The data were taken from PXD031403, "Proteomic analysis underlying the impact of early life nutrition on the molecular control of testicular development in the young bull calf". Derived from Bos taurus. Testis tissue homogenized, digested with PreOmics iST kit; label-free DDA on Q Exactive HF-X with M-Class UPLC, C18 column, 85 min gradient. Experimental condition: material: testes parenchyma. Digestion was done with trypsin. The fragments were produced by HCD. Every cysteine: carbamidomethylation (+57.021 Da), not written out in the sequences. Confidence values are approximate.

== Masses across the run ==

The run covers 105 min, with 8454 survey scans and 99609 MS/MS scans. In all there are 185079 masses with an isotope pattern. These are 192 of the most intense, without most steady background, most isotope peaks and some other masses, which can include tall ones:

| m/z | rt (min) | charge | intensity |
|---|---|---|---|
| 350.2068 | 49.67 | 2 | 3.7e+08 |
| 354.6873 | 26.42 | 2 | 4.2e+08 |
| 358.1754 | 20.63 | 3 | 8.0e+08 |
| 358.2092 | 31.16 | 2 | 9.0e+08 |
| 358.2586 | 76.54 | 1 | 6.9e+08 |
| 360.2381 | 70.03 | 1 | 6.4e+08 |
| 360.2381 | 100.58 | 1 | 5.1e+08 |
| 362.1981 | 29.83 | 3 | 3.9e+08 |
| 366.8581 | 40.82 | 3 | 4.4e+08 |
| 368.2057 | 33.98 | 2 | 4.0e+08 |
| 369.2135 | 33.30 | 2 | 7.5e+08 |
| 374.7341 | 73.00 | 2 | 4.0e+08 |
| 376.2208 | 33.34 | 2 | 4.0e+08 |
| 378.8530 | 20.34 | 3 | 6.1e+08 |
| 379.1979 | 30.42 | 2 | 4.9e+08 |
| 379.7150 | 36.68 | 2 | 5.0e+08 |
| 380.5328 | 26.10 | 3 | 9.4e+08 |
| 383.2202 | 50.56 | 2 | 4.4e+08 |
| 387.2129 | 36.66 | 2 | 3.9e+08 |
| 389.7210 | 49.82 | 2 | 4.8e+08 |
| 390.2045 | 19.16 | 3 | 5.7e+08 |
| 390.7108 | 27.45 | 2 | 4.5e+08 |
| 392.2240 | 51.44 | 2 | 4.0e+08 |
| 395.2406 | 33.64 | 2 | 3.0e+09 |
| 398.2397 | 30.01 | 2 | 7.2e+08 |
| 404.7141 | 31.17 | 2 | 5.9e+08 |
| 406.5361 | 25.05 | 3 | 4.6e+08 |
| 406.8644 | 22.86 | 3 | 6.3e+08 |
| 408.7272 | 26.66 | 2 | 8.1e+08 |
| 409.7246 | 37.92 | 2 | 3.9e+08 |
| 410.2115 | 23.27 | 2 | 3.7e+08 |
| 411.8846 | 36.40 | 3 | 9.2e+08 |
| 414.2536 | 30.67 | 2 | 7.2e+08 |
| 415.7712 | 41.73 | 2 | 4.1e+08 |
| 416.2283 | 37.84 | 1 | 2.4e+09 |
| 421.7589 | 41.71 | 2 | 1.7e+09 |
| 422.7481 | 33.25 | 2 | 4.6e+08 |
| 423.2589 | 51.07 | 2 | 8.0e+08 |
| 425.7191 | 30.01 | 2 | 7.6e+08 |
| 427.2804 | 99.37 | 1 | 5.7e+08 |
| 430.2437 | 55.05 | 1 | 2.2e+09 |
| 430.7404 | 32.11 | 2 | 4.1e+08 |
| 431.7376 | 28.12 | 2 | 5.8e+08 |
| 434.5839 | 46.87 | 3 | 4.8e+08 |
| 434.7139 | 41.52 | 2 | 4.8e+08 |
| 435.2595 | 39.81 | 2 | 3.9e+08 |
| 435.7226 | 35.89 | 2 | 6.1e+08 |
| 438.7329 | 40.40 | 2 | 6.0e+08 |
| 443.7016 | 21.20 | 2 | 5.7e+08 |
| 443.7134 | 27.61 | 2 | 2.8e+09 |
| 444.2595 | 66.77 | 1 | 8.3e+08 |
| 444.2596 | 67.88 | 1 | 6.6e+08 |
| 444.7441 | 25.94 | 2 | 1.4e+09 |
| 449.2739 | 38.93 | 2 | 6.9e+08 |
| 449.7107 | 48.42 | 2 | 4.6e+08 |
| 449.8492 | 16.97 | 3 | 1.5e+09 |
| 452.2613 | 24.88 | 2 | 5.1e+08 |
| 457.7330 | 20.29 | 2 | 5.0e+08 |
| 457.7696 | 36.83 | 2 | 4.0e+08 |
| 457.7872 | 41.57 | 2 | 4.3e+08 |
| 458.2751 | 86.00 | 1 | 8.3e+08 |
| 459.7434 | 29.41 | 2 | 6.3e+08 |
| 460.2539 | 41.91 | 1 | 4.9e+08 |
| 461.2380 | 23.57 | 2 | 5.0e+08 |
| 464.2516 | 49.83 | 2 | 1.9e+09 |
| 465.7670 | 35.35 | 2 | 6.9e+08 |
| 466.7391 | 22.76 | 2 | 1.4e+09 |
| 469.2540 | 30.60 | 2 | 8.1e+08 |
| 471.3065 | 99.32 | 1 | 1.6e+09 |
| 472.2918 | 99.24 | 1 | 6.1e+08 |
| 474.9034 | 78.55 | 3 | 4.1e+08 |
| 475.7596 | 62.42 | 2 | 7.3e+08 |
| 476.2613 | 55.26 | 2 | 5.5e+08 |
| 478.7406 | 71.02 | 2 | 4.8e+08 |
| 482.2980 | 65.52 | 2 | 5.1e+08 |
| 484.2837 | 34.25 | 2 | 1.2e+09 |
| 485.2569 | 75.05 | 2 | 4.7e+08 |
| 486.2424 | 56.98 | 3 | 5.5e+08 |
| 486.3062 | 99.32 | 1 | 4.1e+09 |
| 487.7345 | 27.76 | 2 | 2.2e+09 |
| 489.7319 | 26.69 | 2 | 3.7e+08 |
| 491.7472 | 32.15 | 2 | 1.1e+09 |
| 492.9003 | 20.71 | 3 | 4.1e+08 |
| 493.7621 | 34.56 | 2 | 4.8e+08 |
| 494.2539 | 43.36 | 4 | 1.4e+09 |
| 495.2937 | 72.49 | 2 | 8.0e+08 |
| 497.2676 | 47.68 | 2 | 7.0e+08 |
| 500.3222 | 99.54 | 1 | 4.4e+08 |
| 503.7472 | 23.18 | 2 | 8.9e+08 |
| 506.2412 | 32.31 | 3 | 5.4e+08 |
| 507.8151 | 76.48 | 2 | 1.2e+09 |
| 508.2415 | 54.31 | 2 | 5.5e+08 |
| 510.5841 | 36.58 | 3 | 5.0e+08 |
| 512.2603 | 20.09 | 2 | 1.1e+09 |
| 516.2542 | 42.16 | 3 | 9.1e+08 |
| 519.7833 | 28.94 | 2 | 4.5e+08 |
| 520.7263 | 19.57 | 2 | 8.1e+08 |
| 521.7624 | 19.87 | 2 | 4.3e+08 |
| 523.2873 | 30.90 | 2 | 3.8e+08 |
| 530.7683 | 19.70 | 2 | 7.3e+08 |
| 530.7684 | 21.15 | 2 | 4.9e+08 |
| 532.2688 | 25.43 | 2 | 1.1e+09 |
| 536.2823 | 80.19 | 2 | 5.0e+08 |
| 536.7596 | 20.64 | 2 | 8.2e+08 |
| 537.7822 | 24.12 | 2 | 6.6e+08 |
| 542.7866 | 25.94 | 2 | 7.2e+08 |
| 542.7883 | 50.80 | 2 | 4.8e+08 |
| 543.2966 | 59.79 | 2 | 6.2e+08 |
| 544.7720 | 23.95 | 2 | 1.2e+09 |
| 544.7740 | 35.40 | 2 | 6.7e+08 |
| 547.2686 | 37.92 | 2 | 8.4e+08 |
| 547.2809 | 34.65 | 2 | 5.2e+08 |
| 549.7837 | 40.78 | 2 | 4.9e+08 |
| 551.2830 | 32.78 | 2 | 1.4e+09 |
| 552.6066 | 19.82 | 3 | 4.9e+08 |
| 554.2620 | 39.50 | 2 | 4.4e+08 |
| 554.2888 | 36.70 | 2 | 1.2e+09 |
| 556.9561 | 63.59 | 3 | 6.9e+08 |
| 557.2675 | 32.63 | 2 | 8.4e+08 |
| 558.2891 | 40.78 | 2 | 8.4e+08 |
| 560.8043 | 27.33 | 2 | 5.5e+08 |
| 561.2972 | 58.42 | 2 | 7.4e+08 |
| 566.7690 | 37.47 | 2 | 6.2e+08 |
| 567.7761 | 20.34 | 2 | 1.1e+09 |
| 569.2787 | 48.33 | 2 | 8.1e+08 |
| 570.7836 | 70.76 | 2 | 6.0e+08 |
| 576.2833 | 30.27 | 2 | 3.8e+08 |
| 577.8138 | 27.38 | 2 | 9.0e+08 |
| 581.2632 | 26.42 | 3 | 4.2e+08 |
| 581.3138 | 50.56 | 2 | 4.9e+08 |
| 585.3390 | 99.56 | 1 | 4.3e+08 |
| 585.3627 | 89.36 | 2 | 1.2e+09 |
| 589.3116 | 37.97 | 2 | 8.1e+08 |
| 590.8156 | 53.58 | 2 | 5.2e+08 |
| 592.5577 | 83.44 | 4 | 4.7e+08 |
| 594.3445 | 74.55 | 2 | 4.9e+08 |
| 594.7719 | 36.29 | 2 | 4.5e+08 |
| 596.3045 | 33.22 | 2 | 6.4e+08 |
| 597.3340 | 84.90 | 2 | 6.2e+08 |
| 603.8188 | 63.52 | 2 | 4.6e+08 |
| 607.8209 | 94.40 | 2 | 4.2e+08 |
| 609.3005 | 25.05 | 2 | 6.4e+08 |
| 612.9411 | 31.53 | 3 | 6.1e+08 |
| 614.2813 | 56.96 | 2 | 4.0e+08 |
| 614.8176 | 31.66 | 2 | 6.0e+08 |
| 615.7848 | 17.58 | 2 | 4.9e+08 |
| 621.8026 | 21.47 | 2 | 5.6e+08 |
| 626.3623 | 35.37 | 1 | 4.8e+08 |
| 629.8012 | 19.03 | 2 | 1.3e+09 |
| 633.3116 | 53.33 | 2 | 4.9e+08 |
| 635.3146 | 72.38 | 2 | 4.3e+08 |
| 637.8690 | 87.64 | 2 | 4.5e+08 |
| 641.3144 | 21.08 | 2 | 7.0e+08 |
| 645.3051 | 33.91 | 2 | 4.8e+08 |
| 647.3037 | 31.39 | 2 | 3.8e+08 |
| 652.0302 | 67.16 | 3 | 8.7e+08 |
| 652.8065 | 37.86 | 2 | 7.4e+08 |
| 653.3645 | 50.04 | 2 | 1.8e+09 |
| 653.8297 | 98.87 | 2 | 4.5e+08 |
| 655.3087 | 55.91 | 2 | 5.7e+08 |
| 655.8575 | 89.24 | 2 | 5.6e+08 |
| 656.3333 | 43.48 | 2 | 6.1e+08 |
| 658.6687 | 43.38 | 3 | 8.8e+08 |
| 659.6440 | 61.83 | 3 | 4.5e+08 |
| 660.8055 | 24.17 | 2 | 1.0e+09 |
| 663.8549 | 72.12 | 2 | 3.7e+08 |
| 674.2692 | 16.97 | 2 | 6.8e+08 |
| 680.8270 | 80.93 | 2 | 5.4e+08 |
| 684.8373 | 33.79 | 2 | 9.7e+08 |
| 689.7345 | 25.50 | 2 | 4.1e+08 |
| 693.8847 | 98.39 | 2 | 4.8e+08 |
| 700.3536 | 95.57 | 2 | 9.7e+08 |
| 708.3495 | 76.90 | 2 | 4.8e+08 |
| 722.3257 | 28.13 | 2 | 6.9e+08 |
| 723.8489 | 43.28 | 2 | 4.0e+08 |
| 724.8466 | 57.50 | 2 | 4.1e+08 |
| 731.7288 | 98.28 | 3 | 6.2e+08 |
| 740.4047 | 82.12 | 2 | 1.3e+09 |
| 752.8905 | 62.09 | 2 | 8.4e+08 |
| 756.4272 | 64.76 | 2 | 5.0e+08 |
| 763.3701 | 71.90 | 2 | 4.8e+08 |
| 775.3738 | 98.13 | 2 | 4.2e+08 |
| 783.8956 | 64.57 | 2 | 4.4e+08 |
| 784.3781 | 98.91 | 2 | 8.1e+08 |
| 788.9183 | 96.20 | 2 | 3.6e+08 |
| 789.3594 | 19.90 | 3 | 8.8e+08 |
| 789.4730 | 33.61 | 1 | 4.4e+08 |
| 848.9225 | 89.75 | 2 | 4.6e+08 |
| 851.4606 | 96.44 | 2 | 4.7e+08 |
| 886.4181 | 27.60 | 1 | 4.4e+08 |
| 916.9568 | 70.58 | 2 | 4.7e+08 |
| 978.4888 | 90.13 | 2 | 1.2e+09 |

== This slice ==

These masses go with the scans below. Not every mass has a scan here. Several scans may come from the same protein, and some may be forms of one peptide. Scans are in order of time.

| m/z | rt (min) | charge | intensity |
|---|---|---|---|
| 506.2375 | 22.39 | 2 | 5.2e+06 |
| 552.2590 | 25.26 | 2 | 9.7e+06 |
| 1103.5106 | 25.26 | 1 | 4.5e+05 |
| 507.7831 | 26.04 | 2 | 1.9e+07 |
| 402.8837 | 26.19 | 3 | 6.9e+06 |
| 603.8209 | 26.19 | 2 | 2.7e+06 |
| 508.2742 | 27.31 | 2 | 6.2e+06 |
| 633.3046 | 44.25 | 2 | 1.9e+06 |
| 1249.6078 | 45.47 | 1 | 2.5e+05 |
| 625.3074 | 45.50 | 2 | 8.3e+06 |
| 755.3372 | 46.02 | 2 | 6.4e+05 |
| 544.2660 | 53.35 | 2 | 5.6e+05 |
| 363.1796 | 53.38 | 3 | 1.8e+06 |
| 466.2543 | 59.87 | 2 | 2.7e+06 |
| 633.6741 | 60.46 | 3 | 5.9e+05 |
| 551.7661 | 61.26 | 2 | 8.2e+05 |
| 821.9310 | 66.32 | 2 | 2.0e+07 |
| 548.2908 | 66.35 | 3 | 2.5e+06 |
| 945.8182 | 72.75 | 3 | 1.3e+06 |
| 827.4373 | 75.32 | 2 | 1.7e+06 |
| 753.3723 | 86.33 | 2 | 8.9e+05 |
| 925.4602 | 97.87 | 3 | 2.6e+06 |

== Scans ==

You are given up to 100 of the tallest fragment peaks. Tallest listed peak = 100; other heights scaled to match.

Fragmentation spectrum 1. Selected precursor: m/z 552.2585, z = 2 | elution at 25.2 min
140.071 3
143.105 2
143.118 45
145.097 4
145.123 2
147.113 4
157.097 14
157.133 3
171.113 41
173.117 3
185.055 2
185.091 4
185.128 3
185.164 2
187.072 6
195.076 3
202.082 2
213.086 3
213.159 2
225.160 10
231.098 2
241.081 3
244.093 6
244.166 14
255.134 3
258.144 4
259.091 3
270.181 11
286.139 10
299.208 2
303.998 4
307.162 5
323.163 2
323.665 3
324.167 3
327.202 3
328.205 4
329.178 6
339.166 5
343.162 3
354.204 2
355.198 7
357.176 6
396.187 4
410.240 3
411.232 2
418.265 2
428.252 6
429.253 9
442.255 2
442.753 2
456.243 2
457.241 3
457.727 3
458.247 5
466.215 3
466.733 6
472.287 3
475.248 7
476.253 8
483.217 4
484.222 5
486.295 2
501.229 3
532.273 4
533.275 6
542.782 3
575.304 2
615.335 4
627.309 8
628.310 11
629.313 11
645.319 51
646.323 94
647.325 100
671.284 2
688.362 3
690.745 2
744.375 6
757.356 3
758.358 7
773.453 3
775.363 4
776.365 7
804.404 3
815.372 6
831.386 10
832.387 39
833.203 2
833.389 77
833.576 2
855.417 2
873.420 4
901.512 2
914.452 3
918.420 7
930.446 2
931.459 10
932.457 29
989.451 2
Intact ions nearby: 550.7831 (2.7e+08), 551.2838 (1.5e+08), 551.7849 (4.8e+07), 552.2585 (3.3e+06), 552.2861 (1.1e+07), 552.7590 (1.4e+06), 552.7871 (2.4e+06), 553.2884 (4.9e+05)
Match: ETEEELEPK (0.90)
Assigned peaks:
y2: 244.166
y3-18: 355.198
y6: 744.375
y5: 615.335
y1: 147.113
y7: 873.420
b2-18: 213.086
y4: 486.295
b2: 231.098
y7-18: 855.417

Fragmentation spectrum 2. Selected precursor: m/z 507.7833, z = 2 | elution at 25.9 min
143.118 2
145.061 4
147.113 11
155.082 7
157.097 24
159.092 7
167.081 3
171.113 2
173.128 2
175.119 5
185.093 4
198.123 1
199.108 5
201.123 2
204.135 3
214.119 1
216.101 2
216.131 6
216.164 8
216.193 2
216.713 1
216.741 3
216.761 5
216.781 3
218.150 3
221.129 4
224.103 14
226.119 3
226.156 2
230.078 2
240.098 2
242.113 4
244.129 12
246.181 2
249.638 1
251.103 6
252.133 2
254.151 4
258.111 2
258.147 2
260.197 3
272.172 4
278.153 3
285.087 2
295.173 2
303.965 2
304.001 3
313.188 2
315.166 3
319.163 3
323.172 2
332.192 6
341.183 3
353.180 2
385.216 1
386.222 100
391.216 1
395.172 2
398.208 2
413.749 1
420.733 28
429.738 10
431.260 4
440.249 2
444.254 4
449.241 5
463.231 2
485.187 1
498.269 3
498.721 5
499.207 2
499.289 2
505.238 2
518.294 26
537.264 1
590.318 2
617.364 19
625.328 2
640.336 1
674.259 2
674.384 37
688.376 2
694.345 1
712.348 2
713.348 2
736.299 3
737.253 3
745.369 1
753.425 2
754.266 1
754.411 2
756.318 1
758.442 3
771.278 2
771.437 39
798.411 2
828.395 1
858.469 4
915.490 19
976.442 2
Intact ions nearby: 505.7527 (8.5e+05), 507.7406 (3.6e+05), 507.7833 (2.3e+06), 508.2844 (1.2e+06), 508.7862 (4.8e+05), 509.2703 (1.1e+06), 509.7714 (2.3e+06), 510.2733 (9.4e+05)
Match: VGSPGVSVNAK (0.99)
Assigned peaks:
y8^2: 386.222
y8: 771.437
y7: 674.384
y9-18^2: 420.733
y5: 518.294
b2: 157.097
y6: 617.364
y10: 915.490
int. GSP-18: 224.103
b3: 244.129
y1: 147.113
y9^2: 429.738
int. PG: 155.082
y3: 332.192
y10-18^2: 449.241
int. GS: 145.061
y4: 431.260
y9: 858.469
int. SP: 185.093
int. PGV: 254.151
int. GSP: 242.113
b3-18: 226.119
b4: 341.183
int. SP-18: 167.081
y3-17: 315.166
y2: 218.150
y2-17: 201.123
b4-18: 323.172
y8-18: 753.425
b5: 398.208
y8-17: 754.411
a4: 313.188
int. PGVSV: 440.249
int. VN: 214.119

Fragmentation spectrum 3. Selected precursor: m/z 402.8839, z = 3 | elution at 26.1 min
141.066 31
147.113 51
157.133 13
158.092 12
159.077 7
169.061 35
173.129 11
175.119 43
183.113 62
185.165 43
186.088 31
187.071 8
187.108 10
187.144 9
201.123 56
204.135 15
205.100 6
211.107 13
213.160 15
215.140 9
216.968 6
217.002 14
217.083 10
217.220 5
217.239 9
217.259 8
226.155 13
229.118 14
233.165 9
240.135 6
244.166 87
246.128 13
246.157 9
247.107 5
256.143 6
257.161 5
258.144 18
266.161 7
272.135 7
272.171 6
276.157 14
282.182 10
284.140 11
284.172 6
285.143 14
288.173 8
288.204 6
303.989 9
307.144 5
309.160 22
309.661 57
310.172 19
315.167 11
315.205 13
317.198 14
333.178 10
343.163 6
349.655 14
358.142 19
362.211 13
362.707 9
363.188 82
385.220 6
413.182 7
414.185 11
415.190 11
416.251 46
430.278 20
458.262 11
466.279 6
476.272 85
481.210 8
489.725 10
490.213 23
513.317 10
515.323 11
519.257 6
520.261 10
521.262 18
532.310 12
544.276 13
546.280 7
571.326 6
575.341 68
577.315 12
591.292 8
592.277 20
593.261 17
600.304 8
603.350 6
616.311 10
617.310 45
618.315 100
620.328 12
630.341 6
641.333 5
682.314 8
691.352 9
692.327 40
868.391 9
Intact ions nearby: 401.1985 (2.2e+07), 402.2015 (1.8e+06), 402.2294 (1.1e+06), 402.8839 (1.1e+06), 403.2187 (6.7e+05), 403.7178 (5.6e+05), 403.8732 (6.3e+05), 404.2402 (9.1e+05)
Match: VKGEYDVTAPK (0.90)
Assigned peaks:
y2: 244.166
y1: 147.113
y4: 416.251
b6: 692.327
y3: 315.205
y2-18: 226.155
y5: 515.323
y6: 630.341

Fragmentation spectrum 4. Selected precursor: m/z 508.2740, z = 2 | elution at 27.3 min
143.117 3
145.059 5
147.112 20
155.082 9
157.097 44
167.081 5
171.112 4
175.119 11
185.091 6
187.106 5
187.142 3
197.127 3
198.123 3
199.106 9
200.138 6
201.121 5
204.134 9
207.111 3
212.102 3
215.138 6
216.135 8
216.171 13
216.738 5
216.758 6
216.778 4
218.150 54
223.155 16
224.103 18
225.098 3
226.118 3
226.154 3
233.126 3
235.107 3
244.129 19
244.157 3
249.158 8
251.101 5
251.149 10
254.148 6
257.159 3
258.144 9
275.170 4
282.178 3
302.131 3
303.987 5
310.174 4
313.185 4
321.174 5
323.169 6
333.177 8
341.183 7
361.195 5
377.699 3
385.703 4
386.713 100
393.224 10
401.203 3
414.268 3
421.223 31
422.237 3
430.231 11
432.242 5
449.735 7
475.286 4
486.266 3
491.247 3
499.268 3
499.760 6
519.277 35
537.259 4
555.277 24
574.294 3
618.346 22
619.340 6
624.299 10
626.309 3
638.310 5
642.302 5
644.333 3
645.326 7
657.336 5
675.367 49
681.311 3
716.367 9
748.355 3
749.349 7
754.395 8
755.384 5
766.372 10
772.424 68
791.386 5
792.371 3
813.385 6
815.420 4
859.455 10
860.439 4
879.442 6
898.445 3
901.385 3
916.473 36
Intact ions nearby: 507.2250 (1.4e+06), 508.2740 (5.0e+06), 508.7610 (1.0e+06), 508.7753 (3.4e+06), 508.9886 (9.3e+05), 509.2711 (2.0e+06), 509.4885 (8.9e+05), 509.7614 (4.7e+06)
Against scan 2, this peptide measures about 0.98 Da heavier. Recurring here: that scan's b2, b3, b4, y1 and y2. Shifted by that mass: that scan's y3 to 333.177, y4 to 432.242, y5 to 519.277, y6 to 618.346, y7 to 675.367.
Match: VGSPGVSVN(+0.98)AK (0.99)
Assigned peaks:
y8^2: 386.713
y8: 772.424
y2: 218.150
y7: 675.367
b2: 157.097
y10: 916.473
y5: 519.277
y9-18^2: 421.223
int. PGVSVN(+0.98): 555.277
y6: 618.346
y1: 147.112
b3: 244.129
y9^2: 430.231
y9: 859.455
int. PG: 155.082
a3: 216.135
y3: 333.177
y10-18^2: 449.735
b4: 341.183
prec-17^2: 499.760
b4-18: 323.169
int. PGV: 254.148
y2-18: 200.138
int. SP: 185.091
int. VS: 187.106
y2-17: 201.121
int. SP-18: 167.081
y4: 432.242
int. GS: 145.059
a4: 313.185
b3-18: 226.118
prec-18^2: 499.268
int. VSVN(+0.98): 401.203

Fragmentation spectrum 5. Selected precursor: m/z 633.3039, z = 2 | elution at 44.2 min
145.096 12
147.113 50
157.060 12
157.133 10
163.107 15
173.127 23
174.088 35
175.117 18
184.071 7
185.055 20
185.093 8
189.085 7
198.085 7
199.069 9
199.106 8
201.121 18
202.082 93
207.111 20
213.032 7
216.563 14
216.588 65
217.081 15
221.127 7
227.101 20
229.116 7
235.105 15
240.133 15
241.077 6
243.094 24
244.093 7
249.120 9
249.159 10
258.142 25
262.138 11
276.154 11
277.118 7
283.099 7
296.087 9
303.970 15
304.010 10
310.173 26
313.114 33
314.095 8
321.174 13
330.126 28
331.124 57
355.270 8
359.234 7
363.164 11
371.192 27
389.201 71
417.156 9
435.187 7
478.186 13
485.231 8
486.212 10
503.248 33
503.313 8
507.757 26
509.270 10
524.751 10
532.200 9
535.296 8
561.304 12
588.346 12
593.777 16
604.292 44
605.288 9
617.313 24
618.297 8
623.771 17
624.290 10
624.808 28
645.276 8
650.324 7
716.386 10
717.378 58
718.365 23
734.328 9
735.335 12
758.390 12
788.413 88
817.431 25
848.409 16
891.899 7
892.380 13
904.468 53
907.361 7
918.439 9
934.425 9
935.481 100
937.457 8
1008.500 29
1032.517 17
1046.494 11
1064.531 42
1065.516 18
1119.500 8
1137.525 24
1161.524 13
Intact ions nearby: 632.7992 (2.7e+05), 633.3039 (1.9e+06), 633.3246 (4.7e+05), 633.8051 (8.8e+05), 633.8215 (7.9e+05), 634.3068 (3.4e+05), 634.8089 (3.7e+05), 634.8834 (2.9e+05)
Match: NSEFALTNP(+15.99)EK (0.90)
Assigned peaks:
y8: 935.481
b2: 202.082
y7: 788.413
y3: 389.201
y6: 717.378
b3: 331.124
y1: 147.113
y5: 604.292
y9: 1064.531
a2: 174.088
b3-18: 313.114
y4: 503.248
y3-18: 371.192
y2-18: 258.142
b2-17: 185.055
int. SE: 217.081
b4: 478.186
y2: 276.154
prec-18^2: 624.290
y4-17: 486.212
y8-17: 918.439
int. SE-18: 199.069
b5-17: 532.200
b3-17: 314.095
y4-18: 485.231
b6-17: 645.276
b10: 1119.500
int. SEFA: 435.187
b2-18: 184.071
int. SE-28: 189.085
int. EF: 277.118

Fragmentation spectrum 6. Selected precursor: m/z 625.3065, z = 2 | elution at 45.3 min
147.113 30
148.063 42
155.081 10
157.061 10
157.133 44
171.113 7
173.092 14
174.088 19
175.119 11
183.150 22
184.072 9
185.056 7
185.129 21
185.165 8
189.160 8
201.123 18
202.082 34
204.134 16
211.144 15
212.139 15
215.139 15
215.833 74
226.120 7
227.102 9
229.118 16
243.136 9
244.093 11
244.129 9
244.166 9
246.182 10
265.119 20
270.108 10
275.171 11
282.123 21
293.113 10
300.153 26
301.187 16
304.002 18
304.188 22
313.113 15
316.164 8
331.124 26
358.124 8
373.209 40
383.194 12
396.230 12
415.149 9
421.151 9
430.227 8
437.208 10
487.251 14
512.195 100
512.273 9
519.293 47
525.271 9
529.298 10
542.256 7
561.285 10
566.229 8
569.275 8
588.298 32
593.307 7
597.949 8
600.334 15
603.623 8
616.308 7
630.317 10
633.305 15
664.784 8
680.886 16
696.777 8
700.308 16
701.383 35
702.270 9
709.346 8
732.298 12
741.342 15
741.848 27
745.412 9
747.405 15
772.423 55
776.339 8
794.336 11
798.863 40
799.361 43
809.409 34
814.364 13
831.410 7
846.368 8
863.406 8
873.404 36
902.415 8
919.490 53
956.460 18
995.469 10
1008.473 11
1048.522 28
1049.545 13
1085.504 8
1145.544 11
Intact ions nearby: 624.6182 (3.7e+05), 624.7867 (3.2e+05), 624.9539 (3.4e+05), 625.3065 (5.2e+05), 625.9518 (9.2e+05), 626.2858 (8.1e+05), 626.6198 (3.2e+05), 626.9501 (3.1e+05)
Against scan 5, the neutral mass is about 15.99 Da lighter. Shared peaks include that scan's b2, b3 and y1. Shifted by that mass: scan 5's y3 to 373.209, y4 to 487.251, y5 to 588.298, y6 to 701.383, y7 to 772.423.
Match: NSEFALTNPEK (0.99)
Assigned peaks:
y7: 772.423
y8: 919.490
y3: 373.209
y6: 701.383
b2: 202.082
y5: 588.298
y1: 147.113
y9: 1048.522
b3: 331.124
a2: 174.088
b3-18: 313.113
y4: 487.251
b2-18: 184.072
b2-17: 185.056
prec-18^2: 616.308

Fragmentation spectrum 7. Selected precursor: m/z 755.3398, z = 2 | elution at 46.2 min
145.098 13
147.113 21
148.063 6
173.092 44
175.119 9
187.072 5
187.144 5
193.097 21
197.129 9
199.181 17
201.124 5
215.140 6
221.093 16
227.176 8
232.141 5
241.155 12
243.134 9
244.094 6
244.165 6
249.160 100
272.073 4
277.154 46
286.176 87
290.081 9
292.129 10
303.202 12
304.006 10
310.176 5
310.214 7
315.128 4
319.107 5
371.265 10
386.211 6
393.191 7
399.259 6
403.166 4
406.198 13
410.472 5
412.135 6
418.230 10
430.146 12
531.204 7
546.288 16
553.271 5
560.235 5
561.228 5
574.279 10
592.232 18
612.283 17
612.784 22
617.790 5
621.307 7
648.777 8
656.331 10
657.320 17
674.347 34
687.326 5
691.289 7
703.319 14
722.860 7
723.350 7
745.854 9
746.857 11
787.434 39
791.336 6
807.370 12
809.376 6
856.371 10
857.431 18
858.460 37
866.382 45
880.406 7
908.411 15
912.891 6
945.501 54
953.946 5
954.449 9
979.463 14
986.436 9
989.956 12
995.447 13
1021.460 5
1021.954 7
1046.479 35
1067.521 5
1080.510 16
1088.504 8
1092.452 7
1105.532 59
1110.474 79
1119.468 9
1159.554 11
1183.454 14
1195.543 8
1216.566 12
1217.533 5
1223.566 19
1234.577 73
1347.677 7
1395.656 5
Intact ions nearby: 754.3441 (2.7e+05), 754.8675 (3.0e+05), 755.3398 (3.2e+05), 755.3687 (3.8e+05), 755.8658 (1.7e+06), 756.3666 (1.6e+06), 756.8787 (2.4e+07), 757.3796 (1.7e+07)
Match: no confident match
A peptide near this m/z would explain some peaks: YLECSALQQDGVK, charge 2, m/z 755.87; its peaks: y1 147.113, b2 277.154, y3 303.202, b3 406.198, y4 418.230, y5 546.288, y6 674.347, y7 787.434, y9 945.501, y10 1105.532, y11 1234.577

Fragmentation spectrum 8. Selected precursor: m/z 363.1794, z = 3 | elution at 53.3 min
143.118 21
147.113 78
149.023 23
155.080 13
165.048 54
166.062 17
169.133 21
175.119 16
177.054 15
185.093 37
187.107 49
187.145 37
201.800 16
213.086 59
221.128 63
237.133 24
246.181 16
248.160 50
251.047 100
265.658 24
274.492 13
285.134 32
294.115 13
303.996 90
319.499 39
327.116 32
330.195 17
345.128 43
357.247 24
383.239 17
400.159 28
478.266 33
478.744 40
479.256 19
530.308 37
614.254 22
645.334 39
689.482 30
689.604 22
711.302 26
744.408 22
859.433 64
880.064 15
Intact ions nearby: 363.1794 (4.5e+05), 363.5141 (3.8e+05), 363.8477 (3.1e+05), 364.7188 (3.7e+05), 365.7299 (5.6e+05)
Match: MPDVDFHVK (0.99)
Assigned peaks:
y1: 147.113
y7: 859.433
y8^2: 478.744
y8^3: 319.499
y5: 645.334
y4: 530.308
int. DFH: 400.159
y4^2: 265.658
y6: 744.408
y3: 383.239
y2: 246.181

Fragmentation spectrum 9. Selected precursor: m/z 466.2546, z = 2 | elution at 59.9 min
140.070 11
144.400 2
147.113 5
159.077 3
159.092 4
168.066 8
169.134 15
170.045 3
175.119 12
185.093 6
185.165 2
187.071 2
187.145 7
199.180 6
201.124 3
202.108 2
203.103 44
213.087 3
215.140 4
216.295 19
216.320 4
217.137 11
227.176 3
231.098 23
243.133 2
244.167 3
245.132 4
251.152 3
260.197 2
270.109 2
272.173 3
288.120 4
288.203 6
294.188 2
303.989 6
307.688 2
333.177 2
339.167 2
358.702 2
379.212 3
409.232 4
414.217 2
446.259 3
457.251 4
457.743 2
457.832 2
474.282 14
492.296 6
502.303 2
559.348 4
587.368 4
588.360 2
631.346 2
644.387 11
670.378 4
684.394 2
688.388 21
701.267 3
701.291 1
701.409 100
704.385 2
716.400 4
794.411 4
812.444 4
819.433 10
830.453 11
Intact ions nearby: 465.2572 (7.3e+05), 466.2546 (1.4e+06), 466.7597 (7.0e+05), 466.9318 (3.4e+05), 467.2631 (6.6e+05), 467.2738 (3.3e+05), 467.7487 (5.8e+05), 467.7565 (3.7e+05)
Match: TEGGLWLR (0.99)
Assigned peaks:
y6: 701.409
a2: 203.103
b2: 231.098
y3: 474.282
y1: 175.119
y5: 644.387
y7: 830.453
y2: 288.203
b3: 288.120
y4: 587.368
y7-18: 812.444
prec-18^2: 457.251
Imm-W: 159.092
b2-18: 213.087
int. EG-28: 159.077
int. EG: 187.071
int. GGLW: 414.217
y4^2: 294.188
b3-18: 270.109
prec-17^2: 457.743
Another precursor seems to contribute: LMEILADK, charge 2, m/z 466.76; its peaks: y1 147.113, b2 245.132, y3 333.177, y4 446.259, y5 559.348, y6 688.388, y7 819.433

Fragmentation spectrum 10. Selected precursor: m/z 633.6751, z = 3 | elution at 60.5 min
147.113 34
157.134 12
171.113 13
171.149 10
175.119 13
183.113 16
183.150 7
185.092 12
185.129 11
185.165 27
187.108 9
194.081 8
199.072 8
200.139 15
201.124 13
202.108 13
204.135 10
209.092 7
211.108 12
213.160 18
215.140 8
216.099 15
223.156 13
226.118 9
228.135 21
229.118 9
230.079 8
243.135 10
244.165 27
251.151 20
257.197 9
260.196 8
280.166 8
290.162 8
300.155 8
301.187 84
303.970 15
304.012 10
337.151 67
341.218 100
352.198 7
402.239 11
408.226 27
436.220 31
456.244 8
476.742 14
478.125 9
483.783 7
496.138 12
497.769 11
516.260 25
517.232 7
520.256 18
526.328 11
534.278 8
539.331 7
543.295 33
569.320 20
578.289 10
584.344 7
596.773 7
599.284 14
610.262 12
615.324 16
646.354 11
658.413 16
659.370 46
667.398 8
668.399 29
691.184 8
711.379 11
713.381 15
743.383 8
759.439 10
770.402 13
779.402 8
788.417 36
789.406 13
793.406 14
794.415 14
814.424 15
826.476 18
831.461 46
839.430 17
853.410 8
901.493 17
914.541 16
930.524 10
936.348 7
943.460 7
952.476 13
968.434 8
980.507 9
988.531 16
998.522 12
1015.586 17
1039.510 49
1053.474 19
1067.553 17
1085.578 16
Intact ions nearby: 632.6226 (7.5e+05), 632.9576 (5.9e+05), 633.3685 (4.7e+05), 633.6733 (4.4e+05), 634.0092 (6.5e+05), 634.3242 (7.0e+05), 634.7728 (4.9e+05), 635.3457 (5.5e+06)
Match: GAKVDIETPSLEGTVTGPK (0.99)
Assigned peaks:
y3: 301.187
y7: 659.370
y8: 788.417
y1: 147.113
y11^2: 543.295
y2: 244.165
y5^2: 251.151
y9: 901.493
y11-18: 1067.553
y11: 1085.578
y10: 988.531
b8: 814.424
b7: 713.381
y8-18: 770.402
b10: 998.522
y4: 402.239
b10-18: 980.507
int. LEG: 300.155
b9^2: 456.244
b6: 584.344

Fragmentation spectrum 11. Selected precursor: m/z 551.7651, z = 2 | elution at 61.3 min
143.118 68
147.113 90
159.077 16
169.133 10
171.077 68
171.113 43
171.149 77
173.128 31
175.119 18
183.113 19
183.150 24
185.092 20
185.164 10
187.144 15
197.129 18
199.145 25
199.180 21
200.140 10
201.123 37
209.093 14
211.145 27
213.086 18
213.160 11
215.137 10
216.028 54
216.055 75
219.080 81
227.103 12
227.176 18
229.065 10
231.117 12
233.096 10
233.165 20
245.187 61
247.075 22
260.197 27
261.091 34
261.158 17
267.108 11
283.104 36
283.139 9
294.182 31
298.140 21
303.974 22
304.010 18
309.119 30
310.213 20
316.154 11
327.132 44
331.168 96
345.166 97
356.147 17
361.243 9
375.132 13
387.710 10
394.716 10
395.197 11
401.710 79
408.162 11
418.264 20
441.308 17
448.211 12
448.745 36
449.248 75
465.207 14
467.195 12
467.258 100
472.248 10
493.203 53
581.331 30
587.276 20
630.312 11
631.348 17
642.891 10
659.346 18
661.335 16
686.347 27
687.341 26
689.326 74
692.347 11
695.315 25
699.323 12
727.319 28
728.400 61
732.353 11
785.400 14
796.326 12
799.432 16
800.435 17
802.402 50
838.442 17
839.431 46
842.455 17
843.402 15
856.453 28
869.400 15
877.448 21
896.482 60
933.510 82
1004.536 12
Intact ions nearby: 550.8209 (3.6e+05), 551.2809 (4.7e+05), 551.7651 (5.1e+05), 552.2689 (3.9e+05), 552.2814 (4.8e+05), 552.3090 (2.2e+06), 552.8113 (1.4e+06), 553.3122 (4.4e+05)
Match: DMQFYGTLK (0.99)
Assigned peaks:
y1: 147.113
a2: 219.080
y6: 728.400
y7-17: 839.431
y4-17^2: 201.123
y5: 581.331
y7: 856.453
y2: 260.197
b2: 247.075
y4: 418.264
y7-18: 838.442
b3: 375.132
b2-18: 229.065
y3: 361.243

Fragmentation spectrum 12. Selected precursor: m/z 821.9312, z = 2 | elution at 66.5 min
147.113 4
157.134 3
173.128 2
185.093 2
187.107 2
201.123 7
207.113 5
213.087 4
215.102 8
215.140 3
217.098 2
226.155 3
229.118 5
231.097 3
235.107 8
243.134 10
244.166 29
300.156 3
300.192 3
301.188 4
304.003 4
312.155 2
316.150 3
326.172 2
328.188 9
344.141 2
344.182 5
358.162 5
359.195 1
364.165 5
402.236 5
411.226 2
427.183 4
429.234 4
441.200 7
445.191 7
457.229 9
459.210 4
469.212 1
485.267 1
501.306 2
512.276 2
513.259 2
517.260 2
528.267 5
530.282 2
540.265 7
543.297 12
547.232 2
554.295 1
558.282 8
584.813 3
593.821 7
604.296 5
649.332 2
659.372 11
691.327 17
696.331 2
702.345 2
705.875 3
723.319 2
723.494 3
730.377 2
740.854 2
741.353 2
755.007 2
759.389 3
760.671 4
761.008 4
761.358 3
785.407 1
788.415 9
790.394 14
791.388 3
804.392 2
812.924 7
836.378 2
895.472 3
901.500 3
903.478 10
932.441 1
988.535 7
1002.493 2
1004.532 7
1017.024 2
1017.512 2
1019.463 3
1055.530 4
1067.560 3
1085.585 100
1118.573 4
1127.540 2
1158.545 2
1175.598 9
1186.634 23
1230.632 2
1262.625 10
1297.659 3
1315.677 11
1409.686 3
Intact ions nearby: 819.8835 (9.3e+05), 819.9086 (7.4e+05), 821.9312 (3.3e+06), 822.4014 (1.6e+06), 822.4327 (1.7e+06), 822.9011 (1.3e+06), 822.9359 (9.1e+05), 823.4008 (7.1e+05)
Against scan 10, this peptide measures about 256.16 Da lighter. Recurring here: that scan's y3, y4, y7, y8, y9, y10, y11 and y11^2. Shifted by that mass: scan 10's b6 to 328.188 (b3 here), b7 to 457.229 (b4 here), b8 to 558.282 (b5 here).
Match: VDIETPSLEGTVTGPK (0.99)
Assigned peaks:
y11: 1085.585
y2: 244.166
y12: 1186.634
y11^2: 543.297
y13: 1315.677
y7: 659.372
int. IE: 243.134
b4: 457.229
b3: 328.188
y8: 788.415
b5: 558.282
b2: 215.102
y10: 988.535
y12^2: 593.821
b5-18: 540.265
prec-18^2: 812.924
int. SL: 201.123
int. DI: 229.118
int. IET: 344.182
y4: 402.236
int. DIE: 358.162
y1: 147.113
int. ET-18: 213.087
int. DIET: 459.210
y3: 301.188
a4: 429.234
y9: 901.500
y2-18: 226.155
y12-18^2: 584.813
int. IE-28: 215.140
int. LEG: 300.156
a3: 300.192
int. ET: 231.097
y13-18: 1297.659
y14-18^2: 705.875
int. IET-18: 326.172
y5: 501.306
y13-18^2: 649.332
int. SL-28: 173.128
int. PS: 185.093
a2: 187.107
a5: 530.282
int. GTVT: 359.195

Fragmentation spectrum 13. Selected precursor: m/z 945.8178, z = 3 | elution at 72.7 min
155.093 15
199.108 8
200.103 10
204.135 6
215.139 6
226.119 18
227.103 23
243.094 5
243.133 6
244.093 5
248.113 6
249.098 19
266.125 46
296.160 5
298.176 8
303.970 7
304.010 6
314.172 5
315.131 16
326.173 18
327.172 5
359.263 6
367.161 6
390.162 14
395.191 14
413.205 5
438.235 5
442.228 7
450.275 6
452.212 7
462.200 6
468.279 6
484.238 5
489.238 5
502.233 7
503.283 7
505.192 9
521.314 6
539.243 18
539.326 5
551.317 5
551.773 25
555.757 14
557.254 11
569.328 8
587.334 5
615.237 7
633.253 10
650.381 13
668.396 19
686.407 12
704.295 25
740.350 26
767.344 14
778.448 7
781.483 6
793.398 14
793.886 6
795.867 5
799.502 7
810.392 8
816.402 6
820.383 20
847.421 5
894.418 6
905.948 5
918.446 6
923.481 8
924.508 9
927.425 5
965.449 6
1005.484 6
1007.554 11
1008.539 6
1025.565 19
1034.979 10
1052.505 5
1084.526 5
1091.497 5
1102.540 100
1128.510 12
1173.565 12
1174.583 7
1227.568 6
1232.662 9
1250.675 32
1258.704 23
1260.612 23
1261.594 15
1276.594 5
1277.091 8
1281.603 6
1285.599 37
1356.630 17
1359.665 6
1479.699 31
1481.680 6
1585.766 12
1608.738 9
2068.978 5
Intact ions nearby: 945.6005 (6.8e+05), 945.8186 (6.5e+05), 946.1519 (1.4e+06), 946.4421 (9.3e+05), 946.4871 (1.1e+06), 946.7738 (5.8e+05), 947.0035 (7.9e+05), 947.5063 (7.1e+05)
Match: PGLTVAGSIQTPQPEVSAPSANTEGLEGK (0.99)
Assigned peaks:
y11: 1102.540
b13: 1250.675
y11^2: 551.773
y13: 1260.612
b11: 1025.565
int. PEV: 326.173
y16^2: 793.398
y16: 1585.766
y12: 1173.565
b11-18: 1007.554
b13-18: 1232.662
b10: 924.508
b9-18: 778.448
int. PQPE: 452.212
y5: 503.283
y14: 1359.665
b11-17: 1008.539
b5-18: 450.275
b6-18: 521.314
y2: 204.135
b5: 468.279
y9: 918.446
y10: 1005.484
b6: 539.326
int. PEVSA: 484.238
y11-18: 1084.526
int. PEVS: 413.205
y18^2: 905.948
y8: 847.421

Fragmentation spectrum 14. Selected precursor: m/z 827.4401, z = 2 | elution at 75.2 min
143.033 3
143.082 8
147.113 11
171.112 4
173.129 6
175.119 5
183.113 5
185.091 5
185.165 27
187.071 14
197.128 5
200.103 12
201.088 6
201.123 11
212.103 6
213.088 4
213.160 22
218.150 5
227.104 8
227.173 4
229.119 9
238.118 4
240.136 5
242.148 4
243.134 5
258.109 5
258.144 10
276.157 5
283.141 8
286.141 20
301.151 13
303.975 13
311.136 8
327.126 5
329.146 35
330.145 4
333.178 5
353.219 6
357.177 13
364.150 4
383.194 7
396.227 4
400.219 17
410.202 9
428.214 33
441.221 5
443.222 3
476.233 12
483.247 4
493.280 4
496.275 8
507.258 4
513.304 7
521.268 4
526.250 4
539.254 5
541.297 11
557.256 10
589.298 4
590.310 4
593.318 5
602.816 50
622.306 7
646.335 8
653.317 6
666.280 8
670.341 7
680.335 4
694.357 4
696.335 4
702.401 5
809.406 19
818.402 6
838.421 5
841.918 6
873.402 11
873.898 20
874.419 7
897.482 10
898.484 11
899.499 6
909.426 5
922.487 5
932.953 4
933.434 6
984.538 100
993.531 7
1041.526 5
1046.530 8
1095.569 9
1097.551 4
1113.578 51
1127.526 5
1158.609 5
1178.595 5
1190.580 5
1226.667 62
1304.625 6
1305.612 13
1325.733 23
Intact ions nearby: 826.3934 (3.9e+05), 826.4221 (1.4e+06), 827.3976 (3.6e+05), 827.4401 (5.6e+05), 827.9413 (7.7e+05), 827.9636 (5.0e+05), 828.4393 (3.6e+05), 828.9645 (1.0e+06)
Match: AAGEVIEPANLLAEEK (0.99)
Assigned peaks:
y9: 984.538
y11: 1226.667
y10: 1113.578
b4: 329.146
b5: 428.214
y12: 1325.733
int. GEV: 286.141
a5: 400.219
int. AGEV: 357.177
a4: 301.151
b3: 200.103
y4: 476.233
y1: 147.113
b6: 541.297
y2-18: 258.144
y10-18: 1095.569
b5-18: 410.202
b2: 143.082
b4-18: 311.136
int. PAN: 283.141
b7: 670.341
a6: 513.304
int. AGE: 258.109
y6: 702.401
y2: 276.157
int. PANL: 396.227

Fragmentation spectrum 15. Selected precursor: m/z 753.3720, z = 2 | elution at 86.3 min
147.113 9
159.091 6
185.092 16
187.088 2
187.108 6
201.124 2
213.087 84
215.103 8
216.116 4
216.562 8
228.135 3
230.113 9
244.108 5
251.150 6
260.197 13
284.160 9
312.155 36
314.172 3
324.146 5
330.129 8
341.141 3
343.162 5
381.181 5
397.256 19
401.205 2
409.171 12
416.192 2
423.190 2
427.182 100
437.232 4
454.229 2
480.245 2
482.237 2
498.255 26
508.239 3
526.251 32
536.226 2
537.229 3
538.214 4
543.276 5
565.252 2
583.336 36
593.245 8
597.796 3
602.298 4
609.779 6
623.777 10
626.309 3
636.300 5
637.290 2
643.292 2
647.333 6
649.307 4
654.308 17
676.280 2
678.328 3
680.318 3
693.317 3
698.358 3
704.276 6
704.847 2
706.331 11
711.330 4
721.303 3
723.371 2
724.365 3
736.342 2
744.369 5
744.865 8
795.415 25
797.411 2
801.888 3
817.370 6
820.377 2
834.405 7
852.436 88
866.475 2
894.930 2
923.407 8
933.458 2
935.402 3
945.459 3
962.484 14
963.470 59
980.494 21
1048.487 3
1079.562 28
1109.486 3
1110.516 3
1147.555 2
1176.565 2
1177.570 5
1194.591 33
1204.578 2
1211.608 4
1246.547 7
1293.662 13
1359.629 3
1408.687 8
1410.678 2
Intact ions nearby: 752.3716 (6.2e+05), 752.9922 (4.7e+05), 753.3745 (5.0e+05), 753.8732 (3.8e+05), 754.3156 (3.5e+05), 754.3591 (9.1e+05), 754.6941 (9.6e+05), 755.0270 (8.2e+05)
Match: PDVDVQGPDWHLK (0.99)
Assigned peaks:
b4: 427.182
y7: 852.436
b2: 213.087
y8-17: 963.470
b3: 312.155
y4: 583.336
y10: 1194.591
b5: 526.251
y9: 1079.562
a5: 498.255
y6: 795.415
y8: 980.494
y3: 397.256
b6: 654.308
a2: 185.092
y8-18: 962.484
y2: 260.197
y11: 1293.662
b4-18: 409.171
b11^2: 623.777
y1: 147.113
a3: 284.160
int. DV: 215.103
y12: 1408.687
prec-17^2: 744.865
int. DVD: 330.129
b9: 923.407
b11: 1246.547
int. DV-28: 187.108
int. HL: 251.150
y11^2: 647.333
Imm-W: 159.091
prec-18^2: 744.369
int. DVQ: 343.162
int. WH: 324.146
b6-18: 636.300
y10-17: 1177.570
b7: 711.330
int. WHL: 437.232
int. PDWHL: 649.307
int. VDV: 314.172
b5-18: 508.239
b12: 1359.629
int. VQ: 228.135
b10: 1109.486
b12^2: 680.318
b7-18: 693.317
y10^2: 597.796
y5: 698.358
y12^2: 704.847
y8-17^2: 482.237
int. PDWH: 536.226

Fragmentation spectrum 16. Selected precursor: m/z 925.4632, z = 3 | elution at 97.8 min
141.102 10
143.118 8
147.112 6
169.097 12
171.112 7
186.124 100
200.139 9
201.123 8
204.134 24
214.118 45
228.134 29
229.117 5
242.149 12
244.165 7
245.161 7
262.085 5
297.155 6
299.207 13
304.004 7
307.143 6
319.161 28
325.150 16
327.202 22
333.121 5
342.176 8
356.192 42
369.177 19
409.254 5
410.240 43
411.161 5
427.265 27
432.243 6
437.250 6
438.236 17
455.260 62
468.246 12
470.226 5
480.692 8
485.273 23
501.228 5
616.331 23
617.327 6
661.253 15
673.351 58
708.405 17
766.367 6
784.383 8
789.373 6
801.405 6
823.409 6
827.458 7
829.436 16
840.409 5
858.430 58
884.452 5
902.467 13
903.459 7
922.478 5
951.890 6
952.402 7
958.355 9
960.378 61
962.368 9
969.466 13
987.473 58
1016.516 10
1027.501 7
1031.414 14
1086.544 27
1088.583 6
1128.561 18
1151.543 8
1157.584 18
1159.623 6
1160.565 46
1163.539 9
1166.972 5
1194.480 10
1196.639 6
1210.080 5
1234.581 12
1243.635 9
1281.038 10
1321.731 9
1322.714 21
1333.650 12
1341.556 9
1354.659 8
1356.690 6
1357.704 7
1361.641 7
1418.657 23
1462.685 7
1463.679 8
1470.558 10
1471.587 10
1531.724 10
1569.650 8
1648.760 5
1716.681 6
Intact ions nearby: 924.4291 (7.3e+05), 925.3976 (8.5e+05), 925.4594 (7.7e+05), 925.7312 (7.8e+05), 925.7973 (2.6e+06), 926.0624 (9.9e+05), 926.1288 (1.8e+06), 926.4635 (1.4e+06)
Match: GGIQVPGVDVSSFLGGM(+15.99)AVEGQGPSLDGK (0.99)
Assigned peaks:
y2-18: 186.124
b5: 455.260
y10: 987.473
y7: 673.351
y9: 858.430
y24^2: 1160.565
b4: 356.192
b3: 228.134
y3: 319.161
a5: 427.265
y11: 1086.544
y2: 204.134
y15: 1418.657
y6: 616.331
int. PGVD: 369.177
y12: 1157.584
y24-64^2: 1128.561
b5-17: 438.236
b8: 708.405
y10-18: 969.466
int. PGVDV: 468.246
int. IQ: 242.149
y16: 1531.724
a3: 200.139
b13: 1243.635
y8-17: 784.383
y24-18^2: 1151.543
int. SL: 201.123
int. GI-28: 143.118
y15-64: 1354.659
int. GI: 171.112
y14: 1361.641
b14+i: 1357.704
y8: 801.405
y4: 432.243
y16^2: 766.367
b5-18: 437.250
b14: 1356.690
y1: 147.112
int. VE: 229.117
int. PSLDG: 470.226
y25^2: 1210.080
int. GGM(+15.99)A: 333.121
y9-18: 840.409
int. GGM(+15.99): 262.085

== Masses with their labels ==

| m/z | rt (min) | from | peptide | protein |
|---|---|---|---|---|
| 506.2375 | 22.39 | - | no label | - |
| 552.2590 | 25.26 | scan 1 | ETEEELEPK | SIL1 |
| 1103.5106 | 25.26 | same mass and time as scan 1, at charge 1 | ETEEELEPK | SIL1 |
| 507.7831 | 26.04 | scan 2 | VGSPGVSVNAK | AHNAK |
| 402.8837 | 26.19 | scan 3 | VKGEYDVTAPK | AHNAK |
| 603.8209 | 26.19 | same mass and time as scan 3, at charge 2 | VKGEYDVTAPK | AHNAK |
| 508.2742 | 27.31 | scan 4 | VGSPGVSVN(+0.98)AK | AHNAK |
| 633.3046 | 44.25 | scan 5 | NSEFALTNP(+15.99)EK | SIL1 |
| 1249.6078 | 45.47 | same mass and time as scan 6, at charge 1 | NSEFALTNPEK | SIL1 |
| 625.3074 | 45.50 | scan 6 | NSEFALTNPEK | SIL1 |
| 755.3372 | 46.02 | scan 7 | no label | - |
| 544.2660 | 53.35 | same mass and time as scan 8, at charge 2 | MPDVDFHVK | AHNAK |
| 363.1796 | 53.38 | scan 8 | MPDVDFHVK | AHNAK |
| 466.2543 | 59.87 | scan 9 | TEGGLWLR | Phylloquinone omega-hydroxylase CYP4F2-like (A0AAA9S7M4) |
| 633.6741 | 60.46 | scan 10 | GAKVDIETPSLEGTVTGPK | AHNAK |
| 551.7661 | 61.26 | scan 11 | DMQFYGTLK | Phylloquinone omega-hydroxylase CYP4F2-like (A0AAA9S7M4) |
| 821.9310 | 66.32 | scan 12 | VDIETPSLEGTVTGPK | AHNAK |
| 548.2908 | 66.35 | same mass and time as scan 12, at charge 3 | VDIETPSLEGTVTGPK | AHNAK |
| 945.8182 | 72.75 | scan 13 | PGLTVAGSIQTPQPEVSAPSANTEGLEGK | AHNAK |
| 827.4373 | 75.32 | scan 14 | AAGEVIEPANLLAEEK | ATP6V1D |
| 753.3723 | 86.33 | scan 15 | PDVDVQGPDWHLK | AHNAK |
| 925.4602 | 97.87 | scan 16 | GGIQVPGVDVSSFLGGM(+15.99)AVEGQGPSLDGK | AHNAK |

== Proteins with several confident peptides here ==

- Scans 1, 5 and 6: 2 peptides of Nucleotide exchange factor SIL1 (SIL1, Q32KV6). These scans cover residues 34-44 and 54-62 of its 462 residues.
- Scans 2, 3, 4, 8, 10, 12, 13, 15 and 16: 8 peptides of AHNAK nucleoprotein (AHNAK, A0A3Q1NE82). These scans cover residues 255-265, 273-301, 343-371, 540-558, 701-709, 713-723 and 738-750 of its 5640 residues.
- Scans 9 and 11: 2 peptides of Phylloquinone omega-hydroxylase CYP4F2-like (LOC507615, A0AAA9S7M4). These scans cover residues 161-169 and 547-554 of its 563 residues.